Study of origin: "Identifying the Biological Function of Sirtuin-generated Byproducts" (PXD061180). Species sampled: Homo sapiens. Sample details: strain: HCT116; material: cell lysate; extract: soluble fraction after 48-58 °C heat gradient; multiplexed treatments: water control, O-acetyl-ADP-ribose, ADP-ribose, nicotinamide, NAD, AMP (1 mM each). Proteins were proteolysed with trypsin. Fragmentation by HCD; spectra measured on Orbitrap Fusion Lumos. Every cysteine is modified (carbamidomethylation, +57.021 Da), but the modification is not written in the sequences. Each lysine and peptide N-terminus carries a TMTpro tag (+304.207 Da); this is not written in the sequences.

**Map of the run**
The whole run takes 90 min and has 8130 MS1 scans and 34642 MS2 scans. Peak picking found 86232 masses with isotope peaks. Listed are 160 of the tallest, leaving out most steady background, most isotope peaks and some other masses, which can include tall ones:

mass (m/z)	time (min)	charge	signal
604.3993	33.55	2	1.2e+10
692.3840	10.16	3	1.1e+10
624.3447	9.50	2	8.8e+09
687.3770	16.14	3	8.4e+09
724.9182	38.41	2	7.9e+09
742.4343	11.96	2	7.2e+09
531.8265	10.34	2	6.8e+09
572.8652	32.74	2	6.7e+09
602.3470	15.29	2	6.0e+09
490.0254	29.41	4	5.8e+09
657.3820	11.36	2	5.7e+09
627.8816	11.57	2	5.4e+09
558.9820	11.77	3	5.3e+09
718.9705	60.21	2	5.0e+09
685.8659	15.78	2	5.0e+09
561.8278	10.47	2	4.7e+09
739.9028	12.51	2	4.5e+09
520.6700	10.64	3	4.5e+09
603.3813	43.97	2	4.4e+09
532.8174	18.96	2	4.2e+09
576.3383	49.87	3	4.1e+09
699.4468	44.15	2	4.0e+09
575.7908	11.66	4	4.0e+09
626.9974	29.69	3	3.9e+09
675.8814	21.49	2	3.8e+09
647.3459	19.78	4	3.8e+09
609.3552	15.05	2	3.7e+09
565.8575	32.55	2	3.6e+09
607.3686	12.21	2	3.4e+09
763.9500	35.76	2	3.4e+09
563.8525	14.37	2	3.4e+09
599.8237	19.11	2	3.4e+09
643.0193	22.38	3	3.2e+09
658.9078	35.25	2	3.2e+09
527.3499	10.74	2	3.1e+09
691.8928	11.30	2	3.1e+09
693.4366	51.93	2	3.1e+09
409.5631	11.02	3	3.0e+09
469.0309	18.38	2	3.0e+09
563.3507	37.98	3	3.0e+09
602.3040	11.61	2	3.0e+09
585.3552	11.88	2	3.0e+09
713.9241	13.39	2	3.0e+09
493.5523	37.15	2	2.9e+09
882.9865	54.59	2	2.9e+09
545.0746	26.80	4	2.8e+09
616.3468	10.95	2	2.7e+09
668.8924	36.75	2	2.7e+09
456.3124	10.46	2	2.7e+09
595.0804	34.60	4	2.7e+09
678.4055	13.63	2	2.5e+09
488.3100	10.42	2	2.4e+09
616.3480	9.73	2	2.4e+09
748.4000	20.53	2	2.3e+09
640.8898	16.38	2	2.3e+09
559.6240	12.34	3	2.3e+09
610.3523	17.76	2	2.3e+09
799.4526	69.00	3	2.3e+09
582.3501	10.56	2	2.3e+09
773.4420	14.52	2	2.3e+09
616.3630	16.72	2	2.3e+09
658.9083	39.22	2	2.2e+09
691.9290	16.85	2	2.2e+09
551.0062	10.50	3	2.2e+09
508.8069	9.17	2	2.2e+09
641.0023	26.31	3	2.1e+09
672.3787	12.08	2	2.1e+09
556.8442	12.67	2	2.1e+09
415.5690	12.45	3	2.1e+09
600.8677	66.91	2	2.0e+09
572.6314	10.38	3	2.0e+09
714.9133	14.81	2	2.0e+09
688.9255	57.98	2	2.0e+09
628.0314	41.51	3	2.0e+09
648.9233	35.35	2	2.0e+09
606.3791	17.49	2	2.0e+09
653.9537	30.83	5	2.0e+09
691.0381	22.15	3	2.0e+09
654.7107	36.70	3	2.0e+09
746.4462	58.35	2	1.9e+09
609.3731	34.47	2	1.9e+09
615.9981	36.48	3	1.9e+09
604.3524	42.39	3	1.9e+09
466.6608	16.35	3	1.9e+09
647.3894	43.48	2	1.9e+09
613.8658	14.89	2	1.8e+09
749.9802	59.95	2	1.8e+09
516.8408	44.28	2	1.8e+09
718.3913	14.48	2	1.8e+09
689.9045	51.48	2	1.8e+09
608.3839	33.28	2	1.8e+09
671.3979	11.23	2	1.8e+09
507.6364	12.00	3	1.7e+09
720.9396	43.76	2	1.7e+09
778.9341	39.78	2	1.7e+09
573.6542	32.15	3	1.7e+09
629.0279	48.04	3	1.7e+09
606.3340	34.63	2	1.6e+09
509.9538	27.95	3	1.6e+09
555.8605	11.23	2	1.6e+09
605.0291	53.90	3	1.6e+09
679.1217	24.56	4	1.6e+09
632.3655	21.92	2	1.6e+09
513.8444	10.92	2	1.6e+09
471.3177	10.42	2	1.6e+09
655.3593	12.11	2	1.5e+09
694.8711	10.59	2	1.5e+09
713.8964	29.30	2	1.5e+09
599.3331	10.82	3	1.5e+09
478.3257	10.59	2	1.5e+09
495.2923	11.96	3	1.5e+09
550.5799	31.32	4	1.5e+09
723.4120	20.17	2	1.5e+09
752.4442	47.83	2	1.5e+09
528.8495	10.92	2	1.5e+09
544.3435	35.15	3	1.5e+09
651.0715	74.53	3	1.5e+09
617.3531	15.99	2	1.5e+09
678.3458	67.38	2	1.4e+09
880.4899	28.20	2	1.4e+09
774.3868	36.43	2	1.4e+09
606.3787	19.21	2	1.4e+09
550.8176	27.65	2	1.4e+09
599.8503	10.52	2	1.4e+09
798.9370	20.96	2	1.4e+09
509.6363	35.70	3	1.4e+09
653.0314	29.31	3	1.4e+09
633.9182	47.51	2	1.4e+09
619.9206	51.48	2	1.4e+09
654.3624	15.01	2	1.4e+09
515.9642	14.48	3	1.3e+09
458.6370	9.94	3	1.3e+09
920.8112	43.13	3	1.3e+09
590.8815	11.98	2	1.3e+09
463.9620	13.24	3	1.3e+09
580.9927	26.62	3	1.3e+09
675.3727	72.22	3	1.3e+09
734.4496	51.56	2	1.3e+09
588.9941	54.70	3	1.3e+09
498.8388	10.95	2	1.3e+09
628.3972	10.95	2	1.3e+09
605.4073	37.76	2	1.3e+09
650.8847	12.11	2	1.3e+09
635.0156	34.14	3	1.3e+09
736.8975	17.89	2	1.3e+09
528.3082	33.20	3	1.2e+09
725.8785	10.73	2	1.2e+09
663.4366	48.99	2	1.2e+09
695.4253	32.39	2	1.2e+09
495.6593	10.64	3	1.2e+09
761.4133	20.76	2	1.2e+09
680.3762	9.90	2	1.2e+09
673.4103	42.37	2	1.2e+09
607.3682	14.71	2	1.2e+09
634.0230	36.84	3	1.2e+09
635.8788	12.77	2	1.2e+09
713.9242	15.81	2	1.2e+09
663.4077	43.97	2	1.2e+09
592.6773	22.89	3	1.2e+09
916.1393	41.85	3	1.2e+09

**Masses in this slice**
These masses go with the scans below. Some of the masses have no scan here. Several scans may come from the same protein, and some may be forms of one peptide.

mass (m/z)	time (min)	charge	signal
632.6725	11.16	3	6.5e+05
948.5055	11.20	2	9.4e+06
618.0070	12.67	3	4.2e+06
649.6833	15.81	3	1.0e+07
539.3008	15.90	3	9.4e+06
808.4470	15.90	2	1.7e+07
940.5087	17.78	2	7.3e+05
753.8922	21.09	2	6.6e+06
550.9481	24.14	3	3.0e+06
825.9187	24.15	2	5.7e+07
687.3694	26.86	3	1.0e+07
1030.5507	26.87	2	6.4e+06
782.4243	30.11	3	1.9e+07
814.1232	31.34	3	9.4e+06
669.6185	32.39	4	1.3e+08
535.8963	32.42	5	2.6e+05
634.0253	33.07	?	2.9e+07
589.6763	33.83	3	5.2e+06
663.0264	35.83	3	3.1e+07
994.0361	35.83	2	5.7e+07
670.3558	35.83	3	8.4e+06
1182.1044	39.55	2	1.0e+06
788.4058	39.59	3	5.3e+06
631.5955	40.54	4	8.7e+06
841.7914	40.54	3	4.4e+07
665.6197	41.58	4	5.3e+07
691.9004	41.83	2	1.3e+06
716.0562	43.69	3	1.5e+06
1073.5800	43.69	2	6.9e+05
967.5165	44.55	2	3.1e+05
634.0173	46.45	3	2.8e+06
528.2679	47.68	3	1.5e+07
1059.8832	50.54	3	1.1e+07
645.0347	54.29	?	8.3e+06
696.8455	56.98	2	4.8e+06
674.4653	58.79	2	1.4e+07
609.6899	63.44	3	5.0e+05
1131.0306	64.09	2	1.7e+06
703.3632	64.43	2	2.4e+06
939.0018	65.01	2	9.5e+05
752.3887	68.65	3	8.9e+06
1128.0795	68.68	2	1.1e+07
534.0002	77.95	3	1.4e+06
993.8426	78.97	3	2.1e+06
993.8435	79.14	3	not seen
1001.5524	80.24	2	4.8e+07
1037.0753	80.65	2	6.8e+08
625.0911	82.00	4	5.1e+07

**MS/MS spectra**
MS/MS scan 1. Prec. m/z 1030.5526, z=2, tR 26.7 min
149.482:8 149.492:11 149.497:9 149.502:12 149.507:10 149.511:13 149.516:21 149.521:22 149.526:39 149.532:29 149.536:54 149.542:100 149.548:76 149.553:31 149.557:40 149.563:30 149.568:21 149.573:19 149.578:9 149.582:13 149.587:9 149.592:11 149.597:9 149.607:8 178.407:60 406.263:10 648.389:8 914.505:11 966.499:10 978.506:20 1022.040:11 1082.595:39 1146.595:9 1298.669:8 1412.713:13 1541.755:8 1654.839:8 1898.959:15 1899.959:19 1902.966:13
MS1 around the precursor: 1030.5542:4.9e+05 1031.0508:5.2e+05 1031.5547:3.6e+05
Peak identities:
914.51,y8
1082.60,y10 +PA
1298.67,y12 +SE
1412.71,y13 +N
1541.76,y14 +E
1654.84,y15 +L
406.26,b1 +T
648.39,b3 +LE
978.51,b6 +NSE
1146.60,b8 +PA
1022.04,precursor-NH3²⁺
Matches:
#1 TLENSEPAPVSQLQSR (confidence 90%)
Protein: Septin-9 (SEPTIN9, Q9UHD8)

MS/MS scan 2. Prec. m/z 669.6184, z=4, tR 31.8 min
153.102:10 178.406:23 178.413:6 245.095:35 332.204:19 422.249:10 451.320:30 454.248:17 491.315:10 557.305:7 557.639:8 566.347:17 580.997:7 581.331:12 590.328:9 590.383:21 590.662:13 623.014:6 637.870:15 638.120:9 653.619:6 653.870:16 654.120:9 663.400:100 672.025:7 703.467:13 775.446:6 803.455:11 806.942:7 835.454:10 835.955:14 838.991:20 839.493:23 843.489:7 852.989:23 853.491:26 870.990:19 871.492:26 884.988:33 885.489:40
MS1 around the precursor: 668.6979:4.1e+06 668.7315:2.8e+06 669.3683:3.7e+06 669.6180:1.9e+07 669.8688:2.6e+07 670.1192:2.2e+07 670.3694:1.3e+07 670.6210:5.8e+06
Peak identities:
451.32,y1 +K
566.35,y2 +D
663.40,y3 +P
332.20,y3²⁺
454.25,y5²⁺ +PM(+15.99)
491.32,b2 +SV
590.38,b3 +V
703.47,b4 +L
806.94,b12²⁺
835.45,b13²⁺ +G
557.31,b13³⁺
884.99,b14²⁺ +V
590.33,b14³⁺
843.49,y5-CH4SO
422.25,y5-CH4SO²⁺
653.62,precursor-CH4SO⁴⁺
245.10,int(PM(+15.99))
557.64,b13³⁺ iso1
590.66,b14³⁺ iso1
653.87,precursor-CH4SO⁴⁺ iso1
654.12,precursor-CH4SO⁴⁺ iso2
835.96,b13²⁺ iso1
885.49,b14²⁺ iso1
Matches:
#1 SVVLM(+15.99)SHLGRPDGVPM(+15.99)PDK (confidence 99%)
Protein: Phosphoglycerate kinase 1 (PGK1, P00558)

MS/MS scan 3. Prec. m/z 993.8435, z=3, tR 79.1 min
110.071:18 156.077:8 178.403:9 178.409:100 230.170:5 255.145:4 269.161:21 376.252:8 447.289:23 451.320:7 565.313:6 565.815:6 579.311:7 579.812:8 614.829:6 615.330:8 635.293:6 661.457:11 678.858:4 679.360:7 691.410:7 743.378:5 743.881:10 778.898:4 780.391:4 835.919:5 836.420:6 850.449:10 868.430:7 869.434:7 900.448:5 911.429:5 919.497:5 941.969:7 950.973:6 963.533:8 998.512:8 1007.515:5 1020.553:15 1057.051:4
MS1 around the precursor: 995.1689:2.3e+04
Peak identities:
269.16,y2 +HL
868.43,y7
850.45,b5
963.53,b6 +I
1020.55,b7 +G
579.31,b8²⁺ +H
614.83,b9²⁺ +A
678.86,b10²⁺ +Q
743.38,b11²⁺ +E
778.90,b12²⁺ +A
835.92,b13²⁺ +N
110.07,Imm-H
579.81,b8²⁺ iso1
615.33,b9²⁺ iso1
743.88,b11²⁺ iso1
836.42,b13²⁺ iso1
869.43,y7 iso1
Matches:
#1 SVTEEIGHAQEANQTLVGIDWQHL (confidence 90%)
Protein: E3 ubiquitin-protein ligase UBR2 (UBR2, Q8IWV8)

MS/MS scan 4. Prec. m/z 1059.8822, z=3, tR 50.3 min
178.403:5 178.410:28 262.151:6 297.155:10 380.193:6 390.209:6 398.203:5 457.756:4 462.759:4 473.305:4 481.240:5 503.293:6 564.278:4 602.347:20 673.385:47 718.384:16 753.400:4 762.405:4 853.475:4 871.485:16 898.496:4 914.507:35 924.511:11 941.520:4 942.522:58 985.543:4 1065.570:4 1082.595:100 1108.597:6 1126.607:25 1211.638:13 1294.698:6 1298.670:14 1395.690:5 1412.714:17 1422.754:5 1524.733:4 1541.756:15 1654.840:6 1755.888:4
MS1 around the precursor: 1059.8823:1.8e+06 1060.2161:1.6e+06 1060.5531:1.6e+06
Relative to scan 1, the neutral mass is about 1117.53 Da heavier. Recurring here: scan 1's y8, y10, y12, y13, y14 and y15.
Peak identities:
262.15,y2 +SR
390.21,y3 +Q
503.29,y4 +L
718.38,y6 +SQ
914.51,y8 +PV
457.76,y8²⁺
985.54,y9 +A
1082.60,y10 +P
1211.64,y11 +E
1298.67,y12 +S
1412.71,y13 +N
1541.76,y14 +E
1654.84,y15 +L
1755.89,y16 +T
473.31,b2 +PA
602.35,b3 +E
673.39,b4 +A
871.49,b6 +PT
942.52,b7 +A
1126.61,b9 +PS
1294.70,b11 +PA
1422.75,b12 +Q
1065.57,y10-NH3
1395.69,y13-NH3
1524.73,y14-NH3
853.48,b6-H2O
924.51,b7-H2O
1108.60,b9-H2O
297.16,int(PAQ)
398.20,int(PAQT)
481.24,int(PSPAQ)
Matches:
#1 PAEAPTAPSPAQTLENSEPAPVSQLQSR (confidence 99%)
Protein: Septin-9 (SEPTIN9, Q9UHD8)

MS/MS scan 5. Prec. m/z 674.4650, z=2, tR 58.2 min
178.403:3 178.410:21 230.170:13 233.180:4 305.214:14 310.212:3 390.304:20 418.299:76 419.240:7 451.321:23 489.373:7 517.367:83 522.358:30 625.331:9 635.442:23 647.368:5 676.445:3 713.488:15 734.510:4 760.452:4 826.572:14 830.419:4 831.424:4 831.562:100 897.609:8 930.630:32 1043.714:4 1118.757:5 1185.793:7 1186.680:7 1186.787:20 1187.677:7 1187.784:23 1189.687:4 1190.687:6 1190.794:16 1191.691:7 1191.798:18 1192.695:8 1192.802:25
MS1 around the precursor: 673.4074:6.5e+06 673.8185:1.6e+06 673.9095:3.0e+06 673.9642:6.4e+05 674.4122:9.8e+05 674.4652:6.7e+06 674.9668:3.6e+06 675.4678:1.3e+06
Peak identities:
451.32,y1 +K
522.36,y2 +A
635.44,y3 +I
734.51,y4 +V
831.56,y5 +P
930.63,y6 +V
418.30,b1 +I
517.37,b2 +V
713.49,b4 +PV
826.57,b5 +I
897.61,b6 +A
390.30,a1
489.37,a2
310.21,int(PVI)
305.21,whole tag
Matches:
#1 IVPVIAK (confidence 99%)
Protein: Septin-9 (SEPTIN9, Q9UHD8) (or a close relative)

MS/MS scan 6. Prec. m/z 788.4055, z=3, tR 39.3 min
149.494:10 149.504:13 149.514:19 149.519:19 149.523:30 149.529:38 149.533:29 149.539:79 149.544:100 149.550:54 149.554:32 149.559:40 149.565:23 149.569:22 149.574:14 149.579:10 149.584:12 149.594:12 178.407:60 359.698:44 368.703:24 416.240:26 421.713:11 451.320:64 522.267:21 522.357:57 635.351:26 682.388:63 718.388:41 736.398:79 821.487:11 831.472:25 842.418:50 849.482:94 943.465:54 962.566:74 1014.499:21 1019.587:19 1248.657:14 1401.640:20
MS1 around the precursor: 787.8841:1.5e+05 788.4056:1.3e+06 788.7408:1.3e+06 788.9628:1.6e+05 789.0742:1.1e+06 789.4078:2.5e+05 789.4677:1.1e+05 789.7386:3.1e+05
Peak identities:
451.32,y1 +K
522.36,y2 +A
682.39,y3 +C
842.42,y4 +C
421.71,y4²⁺
943.47,y5 +T
1014.50,y6 +A
1401.64,y11
522.27,b2 +GC
635.35,b3 +I
736.40,b4 +T
849.48,b5 +I
962.57,b6 +I
1019.59,b7 +G
1248.66,b10 +GGD
718.39,b4-H2O
831.47,b5-H2O
821.49,a5
Matches:
#1 GCITIIGGGDTATCCAK (confidence 99%)
Protein: Phosphoglycerate kinase 1 (PGK1, P00558)

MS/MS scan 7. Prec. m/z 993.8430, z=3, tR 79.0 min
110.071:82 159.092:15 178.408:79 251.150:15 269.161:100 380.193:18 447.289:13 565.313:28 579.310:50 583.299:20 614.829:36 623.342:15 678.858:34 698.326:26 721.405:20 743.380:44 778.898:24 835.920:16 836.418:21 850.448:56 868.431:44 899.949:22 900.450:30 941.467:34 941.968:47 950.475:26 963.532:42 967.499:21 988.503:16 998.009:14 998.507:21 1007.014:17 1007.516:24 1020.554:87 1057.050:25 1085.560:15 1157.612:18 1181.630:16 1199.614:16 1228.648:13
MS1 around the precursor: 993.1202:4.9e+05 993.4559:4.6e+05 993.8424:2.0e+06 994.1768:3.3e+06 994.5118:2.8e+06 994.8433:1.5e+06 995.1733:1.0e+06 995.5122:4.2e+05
The same precursor as scan 3 and at about the same time. Shared peaks include scan 3's b8²⁺, b9²⁺, b10²⁺, b11²⁺, b12²⁺, b13²⁺, y2 and y7.
Peak identities:
269.16,y2 +HL
583.30,y4 +WQ
698.33,y5 +D
868.43,y7 +GI
967.50,y8 +V
1181.63,y10 +TL
721.41,b4
850.45,b5 +E
963.53,b6 +I
1020.55,b7 +G
1157.61,b8 +H
579.31,b8²⁺
1228.65,b9 +A
614.83,b9²⁺
678.86,b10²⁺ +Q
743.38,b11²⁺ +E
778.90,b12²⁺ +A
835.92,b13²⁺ +N
899.95,b14²⁺ +Q
950.48,b15²⁺ +T
1007.01,b16²⁺ +L
251.15,y2-H2O
380.19,y3-NH3
941.47,b15-H2O²⁺
941.97,b15-NH3²⁺
998.01,b16-H2O²⁺
998.51,b16-NH3²⁺
110.07,Imm-H
159.09,Imm-W
836.42,b13²⁺ iso1
900.45,b14²⁺ iso1
1007.52,b16²⁺ iso1
Matches:
#1 SVTEEIGHAQEANQTLVGIDWQHL (confidence 99%)
Protein: E3 ubiquitin-protein ligase UBR2 (UBR2, Q8IWV8)

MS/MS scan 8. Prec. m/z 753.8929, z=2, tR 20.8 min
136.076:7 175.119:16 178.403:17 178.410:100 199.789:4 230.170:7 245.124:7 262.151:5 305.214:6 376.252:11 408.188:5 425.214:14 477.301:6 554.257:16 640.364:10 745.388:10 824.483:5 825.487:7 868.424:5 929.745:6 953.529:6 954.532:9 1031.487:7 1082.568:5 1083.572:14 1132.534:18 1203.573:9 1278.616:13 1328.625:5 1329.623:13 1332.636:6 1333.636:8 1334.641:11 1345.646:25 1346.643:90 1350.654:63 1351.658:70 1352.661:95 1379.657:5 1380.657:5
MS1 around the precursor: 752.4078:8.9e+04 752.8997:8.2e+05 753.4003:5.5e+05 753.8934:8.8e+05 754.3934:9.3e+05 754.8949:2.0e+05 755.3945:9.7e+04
Peak identities:
175.12,y1 +R
262.15,y2 +S
425.21,y3 +Y
554.26,y4 +E
376.25,b1 +A
477.30,b2 +T
640.36,b3 +Y
824.48,b5 +IA
953.53,b6 +E
1082.57,b7 +E
245.12,y2-NH3
408.19,y3-NH3
136.08,Imm-Y
305.21,whole tag
Matches:
#1 ATYIAEEYSR (confidence 99%)
Protein: DNA replication licensing factor MCM3 (MCM3, P25205)

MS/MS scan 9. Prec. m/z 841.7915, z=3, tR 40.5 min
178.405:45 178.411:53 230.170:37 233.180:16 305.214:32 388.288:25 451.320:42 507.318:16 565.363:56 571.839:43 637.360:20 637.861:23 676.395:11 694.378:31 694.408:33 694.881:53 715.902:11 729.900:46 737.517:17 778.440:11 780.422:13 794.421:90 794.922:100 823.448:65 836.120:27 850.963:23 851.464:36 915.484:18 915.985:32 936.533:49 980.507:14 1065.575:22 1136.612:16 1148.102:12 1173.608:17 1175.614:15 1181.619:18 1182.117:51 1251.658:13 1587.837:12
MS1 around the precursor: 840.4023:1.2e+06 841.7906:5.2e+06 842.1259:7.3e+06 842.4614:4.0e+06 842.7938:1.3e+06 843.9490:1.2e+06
Peak identities:
451.32,y1 +K
565.36,y2 +N
694.41,y3 +E
823.45,y4 +E
936.53,y5 +L
1065.58,y6 +E
1136.61,y7 +A
737.52,b1 +K
507.32,b3²⁺ +FE
571.84,b4²⁺ +E
637.36,b5²⁺ +M
694.38,b6²⁺ +N
729.90,b7²⁺ +A
1587.84,b8 +E
794.42,b8²⁺
850.96,b9²⁺ +L
915.48,b10²⁺ +E
676.40,y3-H2O
836.12,precursor-NH3³⁺
305.21,whole tag
637.86,b5²⁺ iso1
794.92,b8²⁺ iso1
851.46,b9²⁺ iso1
915.99,b10²⁺ iso1
Matches:
#1 KFEEMNAELEENK (confidence 99%)
Protein: E3 ubiquitin-protein ligase BRE1A (RNF20, Q5VTR2)

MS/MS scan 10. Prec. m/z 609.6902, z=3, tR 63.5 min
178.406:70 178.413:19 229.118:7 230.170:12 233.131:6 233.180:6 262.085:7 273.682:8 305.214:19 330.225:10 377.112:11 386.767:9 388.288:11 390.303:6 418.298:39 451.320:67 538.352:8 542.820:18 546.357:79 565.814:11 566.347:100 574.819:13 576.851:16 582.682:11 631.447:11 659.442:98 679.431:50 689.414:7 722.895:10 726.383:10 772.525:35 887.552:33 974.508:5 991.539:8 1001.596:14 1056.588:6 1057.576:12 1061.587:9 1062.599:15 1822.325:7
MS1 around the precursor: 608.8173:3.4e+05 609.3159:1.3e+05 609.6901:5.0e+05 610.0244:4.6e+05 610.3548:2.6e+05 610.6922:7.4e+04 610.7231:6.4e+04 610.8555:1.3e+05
Peak identities:
451.32,y1 +K
566.35,y2 +D
679.43,y3 +L
418.30,b1 +I
546.36,b2 +Q
659.44,b3 +L
772.53,b4 +I
887.55,b5 +N(+0.98)
1001.60,b6 +N
991.54,y6-CH4SO
390.30,a1
631.45,a3
229.12,int(IN(+0.98))
262.09,int(NM(+15.99))
377.11,int(N(+0.98)NM(+15.99))
305.21,whole tag
Matches:
#1 IQLIN(+0.98)NM(+15.99)LDK (confidence 98%)
Protein: Phosphoglycerate kinase 1 (PGK1, P00558)

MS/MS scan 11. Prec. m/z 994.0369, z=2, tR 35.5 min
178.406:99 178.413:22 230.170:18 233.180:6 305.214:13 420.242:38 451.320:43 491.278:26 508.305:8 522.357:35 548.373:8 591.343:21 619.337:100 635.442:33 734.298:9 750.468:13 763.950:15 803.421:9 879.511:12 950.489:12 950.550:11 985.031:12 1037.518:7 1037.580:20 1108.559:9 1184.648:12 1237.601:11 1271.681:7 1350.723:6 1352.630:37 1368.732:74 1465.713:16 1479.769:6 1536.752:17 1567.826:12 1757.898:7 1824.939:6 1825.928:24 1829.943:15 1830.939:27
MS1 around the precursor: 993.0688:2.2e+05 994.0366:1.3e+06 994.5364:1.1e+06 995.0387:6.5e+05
Peak identities:
451.32,y1 +K
522.36,y2 +A
635.44,y3 +I
750.47,y4 +D
879.51,y5 +E
950.55,y6 +A
1037.58,y7 +S
1184.65,y8 +F
1271.68,y9 +S
1368.73,y10 +P
1567.83,y12 +AQ
420.24,b1 +D
491.28,b2 +A
619.34,b3 +Q
803.42,b5 +PS
950.49,b6 +F
1037.52,b7 +S
1108.56,b8 +A
1237.60,b9 +E
1352.63,b10 +D
1465.71,b11 +I
1536.75,b12 +A
1350.72,y10-H2O
1479.77,y11-NH3
591.34,a3
985.03,precursor-H2O²⁺
305.21,whole tag
Matches:
#1 DAQPSFSAEDIAK (confidence 99%)
Protein: DNA replication licensing factor MCM3 (MCM3, P25205)

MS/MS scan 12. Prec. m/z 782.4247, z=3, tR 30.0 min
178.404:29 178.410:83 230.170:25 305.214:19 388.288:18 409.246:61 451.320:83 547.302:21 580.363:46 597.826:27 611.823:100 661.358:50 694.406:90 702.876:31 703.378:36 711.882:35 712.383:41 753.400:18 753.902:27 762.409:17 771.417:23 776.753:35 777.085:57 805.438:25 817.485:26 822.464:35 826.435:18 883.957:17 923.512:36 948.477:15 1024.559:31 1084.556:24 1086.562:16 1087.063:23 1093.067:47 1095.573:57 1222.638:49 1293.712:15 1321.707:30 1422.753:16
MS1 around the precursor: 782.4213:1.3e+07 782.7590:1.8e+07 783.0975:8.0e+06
Peak identities:
451.32,y1 +K
580.36,y2 +E
694.41,y3 +N
822.46,y4 +Q
923.51,y5 +T
1024.56,y6 +T
817.49,b4
409.25,b4²⁺
547.30,b6²⁺ +FE
1222.64,b7 +E
611.82,b7²⁺
1321.71,b8 +V
661.36,b8²⁺
1422.75,b9 +T
711.88,b9²⁺
762.41,b10²⁺ +T
826.44,b11²⁺ +Q
805.44,y4-NH3
702.88,b9-H2O²⁺
753.40,b10-H2O²⁺
1293.71,a8
776.75,precursor-NH3³⁺
305.21,whole tag
703.38,b9-H2O²⁺ iso1
712.38,b9²⁺ iso1
753.90,b10-H2O²⁺ iso1
777.09,precursor-NH3³⁺ iso1
Matches:
#1 LRQDFEEVTTQNEK (confidence 99%)
Protein: E3 ubiquitin-protein ligase BRE1A (RNF20, Q5VTR2)

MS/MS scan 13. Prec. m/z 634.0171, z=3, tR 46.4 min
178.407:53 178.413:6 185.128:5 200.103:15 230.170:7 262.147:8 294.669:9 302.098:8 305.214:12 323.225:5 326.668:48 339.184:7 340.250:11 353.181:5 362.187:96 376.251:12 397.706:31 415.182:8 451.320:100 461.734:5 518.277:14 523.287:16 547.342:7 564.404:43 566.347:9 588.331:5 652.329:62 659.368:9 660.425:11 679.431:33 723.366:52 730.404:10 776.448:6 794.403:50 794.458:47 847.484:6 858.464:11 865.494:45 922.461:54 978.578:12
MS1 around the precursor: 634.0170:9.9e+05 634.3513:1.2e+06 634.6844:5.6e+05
Peak identities:
451.32,y1 +K
564.40,y2 +L
679.43,y3 +D
794.46,y4 +D
865.49,y5 +A
978.58,y6 +L
376.25,b1 +A
523.29,b2 +M(+15.99)
652.33,b3 +E
723.37,b4 +A
794.40,b5 +A
922.46,b6 +Q
776.45,y4-H2O
847.48,y5-H2O
588.33,b3-CH4SO
659.37,b4-CH4SO
730.40,b5-CH4SO
858.46,b6-CH4SO
185.13,int(LA)
200.10,int(AQ)
302.10,int(ADD)
415.18,int(LADD)
305.21,whole tag
Matches:
#1 AM(+15.99)EAAQLADDLK (confidence 99%)
Protein: E3 ubiquitin-protein ligase BRE1A (RNF20, Q5VTR2)

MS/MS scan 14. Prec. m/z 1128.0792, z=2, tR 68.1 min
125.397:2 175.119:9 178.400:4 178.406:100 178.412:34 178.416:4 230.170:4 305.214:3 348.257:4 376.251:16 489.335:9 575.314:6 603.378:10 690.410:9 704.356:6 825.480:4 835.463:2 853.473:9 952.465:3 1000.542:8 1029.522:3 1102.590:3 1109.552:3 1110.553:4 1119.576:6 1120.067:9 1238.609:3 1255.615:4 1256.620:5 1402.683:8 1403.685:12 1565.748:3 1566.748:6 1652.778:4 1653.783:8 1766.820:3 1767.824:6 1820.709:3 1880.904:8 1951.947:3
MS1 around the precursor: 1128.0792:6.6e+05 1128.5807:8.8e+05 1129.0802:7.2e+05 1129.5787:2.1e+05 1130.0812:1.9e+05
Peak identities:
175.12,y1 +R
575.31,y5
704.36,y6 +E
1029.52,y9 +PVE
1255.62,y11 +EP
1402.68,y12 +F
1565.75,y13 +Y
1652.78,y14 +S
1766.82,y15 +N
376.25,b1 +A
489.34,b2 +L
603.38,b3 +N
690.41,b4 +S
853.47,b5 +Y
1000.54,b6 +F
1109.55,y10-NH3
835.46,b5-H2O
348.26,a1
825.48,a5
305.21,whole tag
1110.55,y10-NH3 iso1
1256.62,y11 iso1
1403.69,y12 iso1
1566.75,y13 iso1
1767.82,y15 iso1
Matches:
#1 ALNSYFEPPVEESALER (confidence 99%)
Protein: Tyrosyl-DNA phosphodiesterase 2 (TDP2, O95551)

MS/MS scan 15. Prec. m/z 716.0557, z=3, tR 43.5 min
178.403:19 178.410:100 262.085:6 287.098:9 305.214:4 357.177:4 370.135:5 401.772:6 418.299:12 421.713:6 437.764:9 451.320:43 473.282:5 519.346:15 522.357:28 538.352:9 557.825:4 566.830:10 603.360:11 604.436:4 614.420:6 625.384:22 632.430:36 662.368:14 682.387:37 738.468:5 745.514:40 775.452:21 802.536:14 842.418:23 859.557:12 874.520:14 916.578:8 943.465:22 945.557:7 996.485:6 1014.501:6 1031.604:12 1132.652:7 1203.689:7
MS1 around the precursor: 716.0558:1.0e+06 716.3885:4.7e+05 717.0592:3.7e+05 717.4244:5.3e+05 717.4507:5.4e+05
Against scan 6, this peptide measures about 217.05 Da lighter. Shared peaks include scan 6's y1, y2, y3, y4, y4²⁺, y5 and y6. Moved by the same mass: that scan's b3 to 418.30 (b1 here), b4 to 519.35 (b2 here), b5 to 632.43 (b3 here), b6 to 745.51 (b4 here), b7 to 802.54 (b5 here).
Peak identities:
451.32,y1 +K
522.36,y2 +A
682.39,y3 +C
842.42,y4 +C
421.71,y4²⁺
943.47,y5 +T
1014.50,y6 +A
418.30,b1 +I
519.35,b2 +T
632.43,b3 +I
745.51,b4 +I
802.54,b5 +G
859.56,b6 +G
916.58,b7 +G
1031.60,b8 +D
1132.65,b9 +T
1203.69,b10 +A
996.49,y6-H2O
614.42,b3-H2O
604.44,a3
262.09,int(TC)
287.10,int(GGGD)
305.21,whole tag
Matches:
#1 ITIIGGGDTATCCAK (confidence 99%)
Protein: Phosphoglycerate kinase 1 (PGK1, P00558)

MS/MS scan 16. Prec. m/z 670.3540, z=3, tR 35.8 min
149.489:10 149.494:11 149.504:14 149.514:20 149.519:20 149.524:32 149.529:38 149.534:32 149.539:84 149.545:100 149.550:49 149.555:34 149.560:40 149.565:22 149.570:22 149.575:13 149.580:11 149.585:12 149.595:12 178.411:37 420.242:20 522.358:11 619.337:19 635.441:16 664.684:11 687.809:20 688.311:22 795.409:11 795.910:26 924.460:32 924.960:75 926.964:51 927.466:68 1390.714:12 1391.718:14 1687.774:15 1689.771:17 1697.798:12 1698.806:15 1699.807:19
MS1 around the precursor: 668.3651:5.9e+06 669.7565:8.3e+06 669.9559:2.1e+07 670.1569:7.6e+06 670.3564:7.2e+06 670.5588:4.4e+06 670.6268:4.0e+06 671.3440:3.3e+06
Peak identities:
522.36,y2 +AK
635.44,y3 +I
1390.71,y10
795.41,y12²⁺ +AQ
420.24,b1 +D
619.34,b3 +AQ
664.68,precursor-NH3³⁺
1391.72,y10 iso1
Matches:
#1 DAQPSFSAEDIAK + a sodium ion in place of a proton (+21.982 Da) (site open) (confidence 40%)
Protein: DNA replication licensing factor MCM3 (MCM3, P25205), if the peptide is right

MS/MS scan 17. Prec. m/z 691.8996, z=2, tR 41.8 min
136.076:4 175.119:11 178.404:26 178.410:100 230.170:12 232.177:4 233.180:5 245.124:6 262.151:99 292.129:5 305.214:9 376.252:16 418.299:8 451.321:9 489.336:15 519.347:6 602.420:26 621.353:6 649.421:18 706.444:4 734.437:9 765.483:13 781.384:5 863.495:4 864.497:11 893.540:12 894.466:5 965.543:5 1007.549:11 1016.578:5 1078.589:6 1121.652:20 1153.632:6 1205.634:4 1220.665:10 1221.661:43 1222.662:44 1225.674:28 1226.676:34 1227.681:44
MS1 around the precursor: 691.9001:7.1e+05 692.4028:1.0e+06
Peak identities:
175.12,y1 +R
262.15,y2 +S
781.38,y6
894.47,y7 +L
1007.55,y8 +L
376.25,b1 +A
489.34,b2 +L
602.42,b3 +L
765.48,b4 +Y
893.54,b5 +Q
1121.65,b7 +ID
245.12,y2-NH3
136.08,Imm-Y
305.21,whole tag
Matches:
#1 ALLYQIDSR (confidence 99%)
Protein: Zinc transporter ZIP10 (SLC39A10, Q9ULF5) (or a close relative)

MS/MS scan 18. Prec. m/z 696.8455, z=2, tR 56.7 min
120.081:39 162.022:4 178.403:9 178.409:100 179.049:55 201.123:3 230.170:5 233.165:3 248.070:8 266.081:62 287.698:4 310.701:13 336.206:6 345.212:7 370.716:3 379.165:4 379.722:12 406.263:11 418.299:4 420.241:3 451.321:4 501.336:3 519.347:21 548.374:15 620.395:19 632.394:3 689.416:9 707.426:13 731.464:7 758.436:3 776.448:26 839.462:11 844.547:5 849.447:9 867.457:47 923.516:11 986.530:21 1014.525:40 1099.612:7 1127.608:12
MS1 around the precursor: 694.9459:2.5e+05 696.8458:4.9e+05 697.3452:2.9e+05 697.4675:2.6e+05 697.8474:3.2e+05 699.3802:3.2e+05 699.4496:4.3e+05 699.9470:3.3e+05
Peak identities:
179.05,y1 +C
266.08,y2 +S
379.17,y3 +L
406.26,b1 +T
519.35,b2 +L
620.40,b3 +T
707.43,b4 +S
867.46,b5 +C
1014.53,b6 +F
1127.61,b7 +L
248.07,y2-H2O
501.34,b2-H2O
689.42,b4-H2O
849.45,b5-H2O
839.46,a5
986.53,a6
1099.61,a7
201.12,int(LS)
120.08,Imm-F
Matches:
#1 TLTSCFLSC (confidence 99%)
Protein: DNA replication licensing factor MCM3 (MCM3, P25205)

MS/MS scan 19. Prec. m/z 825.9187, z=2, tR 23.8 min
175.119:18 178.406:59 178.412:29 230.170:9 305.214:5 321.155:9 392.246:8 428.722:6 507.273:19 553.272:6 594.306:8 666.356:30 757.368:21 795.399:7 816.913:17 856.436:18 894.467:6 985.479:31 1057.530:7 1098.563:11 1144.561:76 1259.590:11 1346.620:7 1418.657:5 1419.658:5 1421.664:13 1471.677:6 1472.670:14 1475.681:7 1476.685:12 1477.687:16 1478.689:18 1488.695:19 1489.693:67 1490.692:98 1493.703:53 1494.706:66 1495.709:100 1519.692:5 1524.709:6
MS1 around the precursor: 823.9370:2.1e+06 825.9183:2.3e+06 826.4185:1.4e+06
Peak identities:
175.12,y1 +R
553.27,y4 +SQY
666.36,y5 +L
795.40,y6 +E
894.47,y7 +V
1057.53,y8 +Y
1144.56,y9 +S
1259.59,y10 +D
392.25,b1 +S
507.27,b2 +D
594.31,b3 +S
757.37,b4 +Y
856.44,b5 +V
985.48,b6 +E
1098.56,b7 +L
321.16,y2-NH3
816.91,precursor-H2O²⁺
305.21,whole tag
Matches:
#1 SDSYVELSQYR (confidence 99%)
Protein: Nuclear cap-binding protein subunit 2 (NCBP2, P52298)

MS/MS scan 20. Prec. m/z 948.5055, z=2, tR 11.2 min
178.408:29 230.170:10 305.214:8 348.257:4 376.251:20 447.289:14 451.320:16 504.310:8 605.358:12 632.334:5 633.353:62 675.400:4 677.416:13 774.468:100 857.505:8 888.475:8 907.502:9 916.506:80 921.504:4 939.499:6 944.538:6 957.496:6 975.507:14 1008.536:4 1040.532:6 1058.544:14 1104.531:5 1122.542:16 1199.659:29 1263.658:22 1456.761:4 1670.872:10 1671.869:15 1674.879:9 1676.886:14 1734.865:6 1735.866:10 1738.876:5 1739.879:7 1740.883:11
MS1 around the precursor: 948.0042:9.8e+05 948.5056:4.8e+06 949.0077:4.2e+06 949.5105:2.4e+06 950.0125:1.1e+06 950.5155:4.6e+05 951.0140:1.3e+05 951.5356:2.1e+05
Peak identities:
451.32,y1 +K
677.42,y3 +PE
774.47,y4 +P
921.50,y5 +M(+15.99)
1008.54,y6 +S
1263.66,y9 +PGT
632.33,y9²⁺
376.25,b1 +A
447.29,b2 +A
504.31,b3 +G
633.35,b4 +E
888.48,b7 +PGT
975.51,b8 +S
1122.54,b9 +M(+15.99)
857.51,y5-CH4SO
944.54,y6-CH4SO
1199.66,y9-CH4SO
1456.76,y12-CH4SO
957.50,b8-H2O
1058.54,b9-CH4SO
1104.53,b9-H2O
348.26,a1
605.36,a4
916.51,precursor-CH4SO²⁺
939.50,precursor-H2O²⁺
305.21,whole tag
Matches:
#1 AAGEPGTSM(+15.99)PPEK (confidence 99%)
Protein: E3 ubiquitin-protein ligase BRE1A (RNF20, Q5VTR2)

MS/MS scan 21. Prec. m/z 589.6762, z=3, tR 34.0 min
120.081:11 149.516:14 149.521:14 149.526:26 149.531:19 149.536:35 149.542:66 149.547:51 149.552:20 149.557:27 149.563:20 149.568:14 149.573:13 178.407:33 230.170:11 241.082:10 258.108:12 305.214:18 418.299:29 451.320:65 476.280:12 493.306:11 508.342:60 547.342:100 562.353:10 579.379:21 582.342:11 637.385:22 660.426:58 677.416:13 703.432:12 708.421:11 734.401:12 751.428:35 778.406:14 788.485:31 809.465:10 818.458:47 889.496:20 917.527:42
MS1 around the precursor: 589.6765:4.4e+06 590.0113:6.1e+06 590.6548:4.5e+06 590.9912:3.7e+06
Peak identities:
451.32,y1 +K
508.34,y2 +G
637.39,y3 +E
751.43,y4 +N
418.30,b1 +I
547.34,b2 +E
660.43,b3 +I
788.49,b4 +Q
917.53,b5 +E
734.40,y4-NH3
258.11,int(QE)
305.21,whole tag
Matches:
#1 IEIQEVNEGK (confidence 99%)
Protein: Sperm-associated antigen 1 (SPAG1, Q07617)

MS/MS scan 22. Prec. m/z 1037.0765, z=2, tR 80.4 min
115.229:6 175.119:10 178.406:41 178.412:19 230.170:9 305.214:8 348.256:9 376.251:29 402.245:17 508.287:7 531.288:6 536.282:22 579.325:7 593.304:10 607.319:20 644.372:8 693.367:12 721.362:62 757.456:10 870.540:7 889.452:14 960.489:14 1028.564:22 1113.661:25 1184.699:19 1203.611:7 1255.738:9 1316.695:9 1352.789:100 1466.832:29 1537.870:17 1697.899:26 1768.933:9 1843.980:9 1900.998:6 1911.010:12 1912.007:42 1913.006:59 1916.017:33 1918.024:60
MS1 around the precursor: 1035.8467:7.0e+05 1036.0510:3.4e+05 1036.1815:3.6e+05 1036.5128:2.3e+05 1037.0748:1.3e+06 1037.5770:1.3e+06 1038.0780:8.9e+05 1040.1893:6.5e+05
Peak identities:
175.12,y1 +R
402.25,y3 +NL
531.29,y4 +E
644.37,y5 +L
757.46,y6 +L
870.54,y7 +I
1113.66,y10 +GSV
1184.70,y11 +A
1255.74,y12 +A
1352.79,y13 +P
1466.83,y14 +N
1537.87,y15 +A
1697.90,y16 +C
376.25,b1 +A
536.28,b2 +C
607.32,b3 +A
721.36,b4 +N
889.45,b6 +PA
960.49,b7 +A
1203.61,b10 +GSV
1316.70,b11 +I
1768.93,b15-NH3
348.26,a1
508.29,a2
579.33,a3
693.37,a4
1028.56,precursor-NH3²⁺
305.21,whole tag
Matches:
#1 ACANPAAGSVILLENLR (confidence 99%)
Protein: Phosphoglycerate kinase 1 (PGK1, P00558)

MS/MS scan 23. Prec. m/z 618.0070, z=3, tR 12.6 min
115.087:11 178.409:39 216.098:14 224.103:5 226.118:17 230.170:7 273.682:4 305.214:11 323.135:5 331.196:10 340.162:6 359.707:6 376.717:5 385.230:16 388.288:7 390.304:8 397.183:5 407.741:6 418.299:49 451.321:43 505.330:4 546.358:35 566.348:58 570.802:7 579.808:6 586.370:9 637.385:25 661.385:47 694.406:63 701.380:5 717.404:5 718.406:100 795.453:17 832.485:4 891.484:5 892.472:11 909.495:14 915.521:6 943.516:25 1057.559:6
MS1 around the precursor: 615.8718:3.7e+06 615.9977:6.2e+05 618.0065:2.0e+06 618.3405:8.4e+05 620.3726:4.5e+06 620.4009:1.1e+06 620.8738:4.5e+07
Peak identities: none
Matches: unknown

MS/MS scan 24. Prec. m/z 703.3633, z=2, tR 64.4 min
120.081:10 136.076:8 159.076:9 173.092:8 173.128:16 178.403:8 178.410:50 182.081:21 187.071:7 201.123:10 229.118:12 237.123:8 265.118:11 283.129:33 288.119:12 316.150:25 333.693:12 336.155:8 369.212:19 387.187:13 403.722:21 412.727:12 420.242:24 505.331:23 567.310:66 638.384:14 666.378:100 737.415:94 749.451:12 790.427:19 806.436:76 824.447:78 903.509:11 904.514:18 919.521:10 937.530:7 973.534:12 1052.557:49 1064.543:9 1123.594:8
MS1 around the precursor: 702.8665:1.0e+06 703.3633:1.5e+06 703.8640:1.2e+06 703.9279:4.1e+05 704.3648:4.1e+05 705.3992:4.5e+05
Peak identities:
182.08,y1 +Y
283.13,y2 +T
420.24,b1 +D
567.31,b2 +F
666.38,b3 +V
737.42,b4 +A
824.45,b5 +S
937.53,b6 +I
1052.56,b7 +D
1123.59,b8 +A
265.12,y2-H2O
336.16,y3-H2O
806.44,b5-H2O
919.52,b6-H2O
638.38,a3
159.08,int(AS)
173.09,int(AT)
173.13,int(SI-CO)
187.07,int(DA)
201.12,int(SI)
229.12,int(ID)
288.12,int(DAT)
316.15,int(SID)
387.19,int(ASID)
120.08,Imm-F
136.08,Imm-Y
Matches:
#1 DFVASIDATY (confidence 99%)
Protein: DNA replication licensing factor MCM3 (MCM3, P25205)

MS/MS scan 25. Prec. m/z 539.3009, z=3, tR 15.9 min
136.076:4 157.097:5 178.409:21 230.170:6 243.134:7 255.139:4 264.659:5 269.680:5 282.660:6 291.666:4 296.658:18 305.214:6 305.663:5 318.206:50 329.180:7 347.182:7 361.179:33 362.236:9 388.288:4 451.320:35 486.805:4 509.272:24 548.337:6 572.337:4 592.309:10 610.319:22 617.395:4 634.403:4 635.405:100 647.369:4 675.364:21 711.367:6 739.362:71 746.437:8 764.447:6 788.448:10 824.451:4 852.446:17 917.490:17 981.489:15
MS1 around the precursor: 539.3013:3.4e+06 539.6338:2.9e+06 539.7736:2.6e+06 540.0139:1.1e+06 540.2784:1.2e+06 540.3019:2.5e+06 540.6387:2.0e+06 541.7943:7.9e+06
Peak identities:
451.32,y1 +K
269.68,y2²⁺ +S
635.41,y3 +P
318.21,y3²⁺
764.45,y4 +E
362.24,b1 +G
509.27,b2 +M(+15.99)
610.32,b3 +T
739.36,b4 +E
852.45,b5 +L
981.49,b6 +E
617.40,y3-H2O
746.44,y4-H2O
592.31,b3-H2O
675.36,b4-CH4SO
788.45,b5-CH4SO
917.49,b6-CH4SO
711.37,a4
824.45,a5
243.13,int(EL)
305.21,whole tag
Matches:
#1 GM(+15.99)TELEPSK (confidence 99%)
Protein: Zinc transporter ZIP10 (SLC39A10, Q9ULF5)

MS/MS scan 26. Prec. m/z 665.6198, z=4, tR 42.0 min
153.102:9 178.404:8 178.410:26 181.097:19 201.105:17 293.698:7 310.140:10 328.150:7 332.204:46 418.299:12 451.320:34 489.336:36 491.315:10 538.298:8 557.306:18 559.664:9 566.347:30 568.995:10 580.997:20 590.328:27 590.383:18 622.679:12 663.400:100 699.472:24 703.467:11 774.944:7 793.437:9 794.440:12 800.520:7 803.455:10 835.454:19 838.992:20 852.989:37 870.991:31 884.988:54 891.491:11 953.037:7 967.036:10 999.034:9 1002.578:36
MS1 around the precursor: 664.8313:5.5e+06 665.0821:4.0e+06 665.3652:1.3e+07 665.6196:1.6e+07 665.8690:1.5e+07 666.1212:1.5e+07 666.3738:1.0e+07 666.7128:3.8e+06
Against scan 2, the neutral mass is about 15.99 Da lighter. Shared peaks include that scan's b13²⁺, b13³⁺, b14²⁺, b14³⁺, y1, y2, y3 and y3²⁺.
Peak identities:
451.32,y1 +K
566.35,y2 +D
663.40,y3 +P
332.20,y3²⁺
794.44,y4 +M
891.49,y5 +P
793.44,y12²⁺
491.32,b2 +SV
590.38,b3 +V
703.47,b4 +L
538.30,b12³⁺
835.45,b13²⁺ +G
557.31,b13³⁺
884.99,b14²⁺ +V
590.33,b14³⁺
622.68,b15³⁺ +P
999.03,b16²⁺ +M
Matches:
#1 SVVLM(+15.99)SHLGRPDGVPMPDK (confidence 99%)
Protein: Phosphoglycerate kinase 1 (PGK1, P00558)

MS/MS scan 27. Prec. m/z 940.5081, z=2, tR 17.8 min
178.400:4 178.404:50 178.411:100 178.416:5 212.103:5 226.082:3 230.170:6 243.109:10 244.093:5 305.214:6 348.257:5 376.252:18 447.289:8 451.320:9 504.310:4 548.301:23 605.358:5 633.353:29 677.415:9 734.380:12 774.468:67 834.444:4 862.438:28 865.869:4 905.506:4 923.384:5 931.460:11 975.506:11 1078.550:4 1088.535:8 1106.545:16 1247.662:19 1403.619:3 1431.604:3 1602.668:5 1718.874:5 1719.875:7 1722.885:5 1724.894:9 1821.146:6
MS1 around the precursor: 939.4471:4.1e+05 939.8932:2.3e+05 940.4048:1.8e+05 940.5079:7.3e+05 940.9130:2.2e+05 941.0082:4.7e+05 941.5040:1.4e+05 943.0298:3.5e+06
Compared with scan 20, the neutral mass is about 15.99 Da lighter. Recurring here: that scan's b1, b2, b3, b4, b8, y1, y3 and y4. Moved by the same mass: that scan's b9 to 1106.55, y5 to 905.51, y9 to 1247.66.
Peak identities:
451.32,y1 +K
677.42,y3 +PE
774.47,y4 +P
905.51,y5 +M
1247.66,y9
376.25,b1 +A
447.29,b2 +A
504.31,b3 +G
633.35,b4 +E
975.51,b8
1106.55,b9 +M
1088.54,b9-H2O
348.26,a1
605.36,a4
1078.55,a9
305.21,whole tag
Matches:
#1 AAGEPGTSMPPEK (confidence 99%)
Protein: E3 ubiquitin-protein ligase BRE1A (RNF20, Q5VTR2)

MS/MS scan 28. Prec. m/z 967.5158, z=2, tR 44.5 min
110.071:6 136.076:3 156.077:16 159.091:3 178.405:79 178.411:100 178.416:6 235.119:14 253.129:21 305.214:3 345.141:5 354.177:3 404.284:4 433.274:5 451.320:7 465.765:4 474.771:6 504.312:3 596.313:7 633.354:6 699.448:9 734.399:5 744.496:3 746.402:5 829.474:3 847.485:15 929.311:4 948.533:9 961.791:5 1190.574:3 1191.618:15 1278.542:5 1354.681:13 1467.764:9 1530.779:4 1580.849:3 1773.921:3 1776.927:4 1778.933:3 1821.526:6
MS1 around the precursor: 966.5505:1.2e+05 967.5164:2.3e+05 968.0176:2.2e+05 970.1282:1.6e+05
Peak identities:
156.08,y1 +H
253.13,y2 +P
354.18,y3 +T
433.27,b1 +Q
504.31,b2 +A
633.35,b3 +E
734.40,b4 +T
847.49,b5 +L
948.53,b6 +T
1191.62,b8 +QD
1354.68,b9 +Y
1467.76,b10 +I
1580.85,b11 +I
235.12,y2-H2O
829.47,b5-H2O
345.14,int(TQD)
110.07,Imm-H
136.08,Imm-Y
305.21,whole tag
Matches:
#1 QAETLTQDYIITPH (confidence 99%)
Protein: WD repeat-containing protein 70 (WDR70, Q9NW82)

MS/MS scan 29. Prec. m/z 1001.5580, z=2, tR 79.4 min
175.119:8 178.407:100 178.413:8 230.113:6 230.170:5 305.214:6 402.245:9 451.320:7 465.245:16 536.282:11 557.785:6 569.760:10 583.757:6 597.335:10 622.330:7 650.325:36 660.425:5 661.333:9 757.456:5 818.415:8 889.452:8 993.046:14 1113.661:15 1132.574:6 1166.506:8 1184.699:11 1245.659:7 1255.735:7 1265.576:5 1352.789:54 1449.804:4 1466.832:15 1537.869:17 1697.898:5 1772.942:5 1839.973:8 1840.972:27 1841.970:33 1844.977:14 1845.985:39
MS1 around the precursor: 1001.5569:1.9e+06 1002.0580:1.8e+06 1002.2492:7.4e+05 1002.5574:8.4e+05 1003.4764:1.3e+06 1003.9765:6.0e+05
Compared with scan 22, the neutral mass is about 71.04 Da lighter. Shared peaks include scan 22's y3, y6, y10, y11, y12, y13, y14 and y15. Shifted by that mass: that scan's b2 to 465.25 (b1 here), b3 to 536.28 (b2 here), b4 to 650.33 (b3 here), b6 to 818.42 (b5 here), b7 to 889.45 (b6 here).
Peak identities:
175.12,y1 +R
402.25,y3 +NL
757.46,y6 +LLE
1113.66,y10
1184.70,y11 +A
1255.74,y12 +A
1352.79,y13 +P
1466.83,y14 +N
1537.87,y15 +A
465.25,b1 +C
536.28,b2 +A
650.33,b3 +N
818.42,b5 +PA
889.45,b6 +A
1132.57,b9 +GSV
1245.66,b10 +I
1449.80,y14-NH3
1697.90,b14-NH3
622.33,a3
993.05,precursor-NH3²⁺
305.21,whole tag
Matches:
#1 CANPAAGSVILLENLR (confidence 99%)
Protein: Phosphoglycerate kinase 1 (PGK1, P00558)

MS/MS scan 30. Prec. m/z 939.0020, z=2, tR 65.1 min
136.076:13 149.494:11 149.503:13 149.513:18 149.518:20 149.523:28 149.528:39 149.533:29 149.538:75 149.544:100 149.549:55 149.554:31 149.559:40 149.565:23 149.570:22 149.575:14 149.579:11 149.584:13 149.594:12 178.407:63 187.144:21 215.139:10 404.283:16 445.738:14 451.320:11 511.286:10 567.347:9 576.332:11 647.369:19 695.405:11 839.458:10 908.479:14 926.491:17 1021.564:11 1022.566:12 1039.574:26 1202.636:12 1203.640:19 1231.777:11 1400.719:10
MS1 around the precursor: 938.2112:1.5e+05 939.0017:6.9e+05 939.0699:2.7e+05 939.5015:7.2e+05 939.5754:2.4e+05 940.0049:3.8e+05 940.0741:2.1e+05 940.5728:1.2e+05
Peak identities:
404.28,b1 +V
567.35,b2 +Y
695.41,b4 +GA
839.46,b6 +GS
926.49,b7 +S
1039.57,b8 +L
1202.64,b9 +Y
908.48,b7-H2O
1021.56,b8-H2O
136.08,Imm-Y
1022.57,b8-H2O iso1
Matches:
#1 VYGAGSSLYGGTITIN (confidence 90%)
Protein: E3 ubiquitin-protein ligase BRE1A (RNF20, Q5VTR2)

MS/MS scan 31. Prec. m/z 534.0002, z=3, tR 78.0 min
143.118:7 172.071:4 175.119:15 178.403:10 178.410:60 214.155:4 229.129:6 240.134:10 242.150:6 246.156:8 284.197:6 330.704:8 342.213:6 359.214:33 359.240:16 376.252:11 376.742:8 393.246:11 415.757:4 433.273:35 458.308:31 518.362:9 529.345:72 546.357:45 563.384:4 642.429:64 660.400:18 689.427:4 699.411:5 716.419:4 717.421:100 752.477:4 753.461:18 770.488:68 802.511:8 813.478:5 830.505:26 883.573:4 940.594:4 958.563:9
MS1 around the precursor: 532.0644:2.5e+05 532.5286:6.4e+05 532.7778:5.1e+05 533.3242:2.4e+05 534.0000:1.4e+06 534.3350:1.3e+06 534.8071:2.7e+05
Peak identities:
175.12,y1 +R
246.16,y2 +A
359.24,y3 +L
458.31,y4 +V
529.35,y5 +A
642.43,y6 +L
770.49,y7 +Q
883.57,y8 +L
940.59,y9 +G
376.25,b1 +A
433.27,b2 +G
546.36,b3 +L
660.40,b4 +N
717.42,b5 +G
830.51,b6 +L
958.56,b7 +Q
229.13,y2-NH3
342.21,y3-NH3
753.46,y7-NH3
699.41,b5-H2O
813.48,b6-NH3
518.36,a3
689.43,a5
802.51,a6
172.07,int(NG)
214.16,int(LQ-CO)
242.15,int(LQ)
284.20,int(LAV)
Matches:
#1 AGLNGLQLAVLAR (confidence 99%)
Protein: ATPase WRNIP1 (WRNIP1, Q96S55)

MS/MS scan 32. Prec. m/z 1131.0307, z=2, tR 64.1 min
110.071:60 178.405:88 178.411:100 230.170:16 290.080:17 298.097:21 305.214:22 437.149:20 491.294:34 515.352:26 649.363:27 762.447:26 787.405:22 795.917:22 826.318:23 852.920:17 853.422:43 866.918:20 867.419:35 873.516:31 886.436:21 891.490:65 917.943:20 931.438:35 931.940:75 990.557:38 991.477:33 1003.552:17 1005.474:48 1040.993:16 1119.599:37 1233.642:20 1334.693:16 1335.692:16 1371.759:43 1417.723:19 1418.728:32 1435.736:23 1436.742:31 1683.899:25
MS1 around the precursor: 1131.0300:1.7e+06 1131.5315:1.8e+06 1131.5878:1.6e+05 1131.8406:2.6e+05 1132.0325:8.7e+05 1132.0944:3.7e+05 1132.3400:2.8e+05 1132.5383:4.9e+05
Peak identities:
826.32,y6
491.29,b1 +W
649.36,b3 +GT
762.45,b4 +I
891.49,b5 +E
990.56,b6 +V
1119.60,b7 +E
1233.64,b8 +N
1334.69,b9 +T
1435.74,b10 +T
866.92,b12²⁺ +HC
931.44,b13²⁺ +E
1417.72,b10-H2O
437.15,int(CEF)
110.07,Imm-H
305.21,whole tag
867.42,b12²⁺ iso1
931.94,b13²⁺ iso1
1335.69,b9 iso1
1418.73,b10-H2O iso1
1436.74,b10 iso1
Matches:
#1 WGTIEVENTTHCEFAY (confidence 99%)
Protein: Septin-9 (SEPTIN9, Q9UHD8)

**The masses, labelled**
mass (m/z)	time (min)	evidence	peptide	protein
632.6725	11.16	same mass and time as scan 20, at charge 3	AAGEPGTSM(+15.99)PPEK	RNF20
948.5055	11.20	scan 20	AAGEPGTSM(+15.99)PPEK	RNF20
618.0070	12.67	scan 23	no label	-
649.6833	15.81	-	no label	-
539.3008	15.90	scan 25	GM(+15.99)TELEPSK	SLC39A10
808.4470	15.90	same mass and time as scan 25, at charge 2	GM(+15.99)TELEPSK	SLC39A10
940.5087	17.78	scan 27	AAGEPGTSMPPEK	RNF20
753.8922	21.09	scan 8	ATYIAEEYSR	MCM3
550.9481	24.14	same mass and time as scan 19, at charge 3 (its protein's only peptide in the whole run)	SDSYVELSQYR	NCBP2 (rests on one peptide)
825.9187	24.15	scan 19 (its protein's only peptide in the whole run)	SDSYVELSQYR	NCBP2 (rests on one peptide)
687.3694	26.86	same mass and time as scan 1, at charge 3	TLENSEPAPVSQLQSR	SEPTIN9
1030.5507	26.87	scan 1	TLENSEPAPVSQLQSR	SEPTIN9
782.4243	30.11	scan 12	LRQDFEEVTTQNEK	RNF20
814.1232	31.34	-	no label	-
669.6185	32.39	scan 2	SVVLM(+15.99)SHLGRPDGVPM(+15.99)PDK	PGK1
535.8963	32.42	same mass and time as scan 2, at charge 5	SVVLM(+15.99)SHLGRPDGVPM(+15.99)PDK	PGK1
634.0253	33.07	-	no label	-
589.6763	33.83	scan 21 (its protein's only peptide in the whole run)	IEIQEVNEGK	SPAG1 (rests on one peptide)
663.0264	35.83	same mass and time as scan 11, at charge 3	DAQPSFSAEDIAK	MCM3
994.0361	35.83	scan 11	DAQPSFSAEDIAK	MCM3
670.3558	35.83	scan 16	DAQPSFSAEDIAK with a sodium ion in place of a proton (+21.982 Da); the site is not settled (only a guess)	MCM3, if the peptide is right
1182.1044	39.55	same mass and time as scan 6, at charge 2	GCITIIGGGDTATCCAK	PGK1
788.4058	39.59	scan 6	GCITIIGGGDTATCCAK	PGK1
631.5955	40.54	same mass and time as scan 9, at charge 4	KFEEMNAELEENK	RNF20
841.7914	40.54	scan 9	KFEEMNAELEENK	RNF20
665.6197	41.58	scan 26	SVVLM(+15.99)SHLGRPDGVPMPDK	PGK1
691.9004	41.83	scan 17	ALLYQIDSR	SLC39A10 (or a close relative)
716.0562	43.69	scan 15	ITIIGGGDTATCCAK	PGK1
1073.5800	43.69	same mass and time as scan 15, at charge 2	ITIIGGGDTATCCAK	PGK1
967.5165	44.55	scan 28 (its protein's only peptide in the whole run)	QAETLTQDYIITPH	WDR70 (rests on one peptide)
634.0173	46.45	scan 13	AM(+15.99)EAAQLADDLK	RNF20
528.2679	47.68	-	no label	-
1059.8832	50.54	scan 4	PAEAPTAPSPAQTLENSEPAPVSQLQSR	SEPTIN9
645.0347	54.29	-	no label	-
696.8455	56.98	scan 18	TLTSCFLSC	MCM3
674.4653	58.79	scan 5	IVPVIAK	SEPTIN9 (or a close relative)
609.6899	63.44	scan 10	IQLIN(+0.98)NM(+15.99)LDK	PGK1
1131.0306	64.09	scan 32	WGTIEVENTTHCEFAY	SEPTIN9
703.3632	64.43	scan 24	DFVASIDATY	MCM3
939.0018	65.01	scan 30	VYGAGSSLYGGTITIN	RNF20
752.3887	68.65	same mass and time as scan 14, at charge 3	ALNSYFEPPVEESALER	TDP2
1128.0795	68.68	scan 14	ALNSYFEPPVEESALER	TDP2
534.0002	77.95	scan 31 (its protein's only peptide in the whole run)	AGLNGLQLAVLAR	WRNIP1 (rests on one peptide)
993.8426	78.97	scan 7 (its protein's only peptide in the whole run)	SVTEEIGHAQEANQTLVGIDWQHL	UBR2 (rests on one peptide)
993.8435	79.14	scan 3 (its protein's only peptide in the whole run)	SVTEEIGHAQEANQTLVGIDWQHL	UBR2 (rests on one peptide)
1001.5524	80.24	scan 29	CANPAAGSVILLENLR	PGK1
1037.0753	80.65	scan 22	ACANPAAGSVILLENLR	PGK1
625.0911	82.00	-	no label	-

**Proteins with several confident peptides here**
- Scans 1, 4, 5 and 32: 4 peptides of Septin-9 (SEPTIN9, Q9UHD8). These scans cover residues 195-222, 439-445 and 520-535 of its 586 residues. 1 of the peptides could also come from a close relative.
- Scans 2, 6, 10, 15, 22, 26 and 29: 6 peptides of Phosphoglycerate kinase 1 (PGK1, P00558). These scans cover residues 57-75, 107-123, 221-230 and 366-382 of its 417 residues.
- Scans 8, 11, 18 and 24: 4 peptides of DNA replication licensing factor MCM3 (MCM3, P25205). These scans cover residues 82-91, 115-123, 271-283 and 587-596 of its 808 residues. Scan 16 may belong here too.
- Scans 9, 12, 13, 20, 27 and 30: 5 peptides of E3 ubiquitin-protein ligase BRE1A (RNF20, Q5VTR2). These scans cover residues 9-21, 306-321, 324-336, 349-362 and 837-848 of its 975 residues.
- Scans 17 and 25: 2 peptides of Zinc transporter ZIP10 (SLC39A10, Q9ULF5). These scans cover residues 42-50 and 366-374 of its 831 residues. 1 of the peptides could also come from a close relative.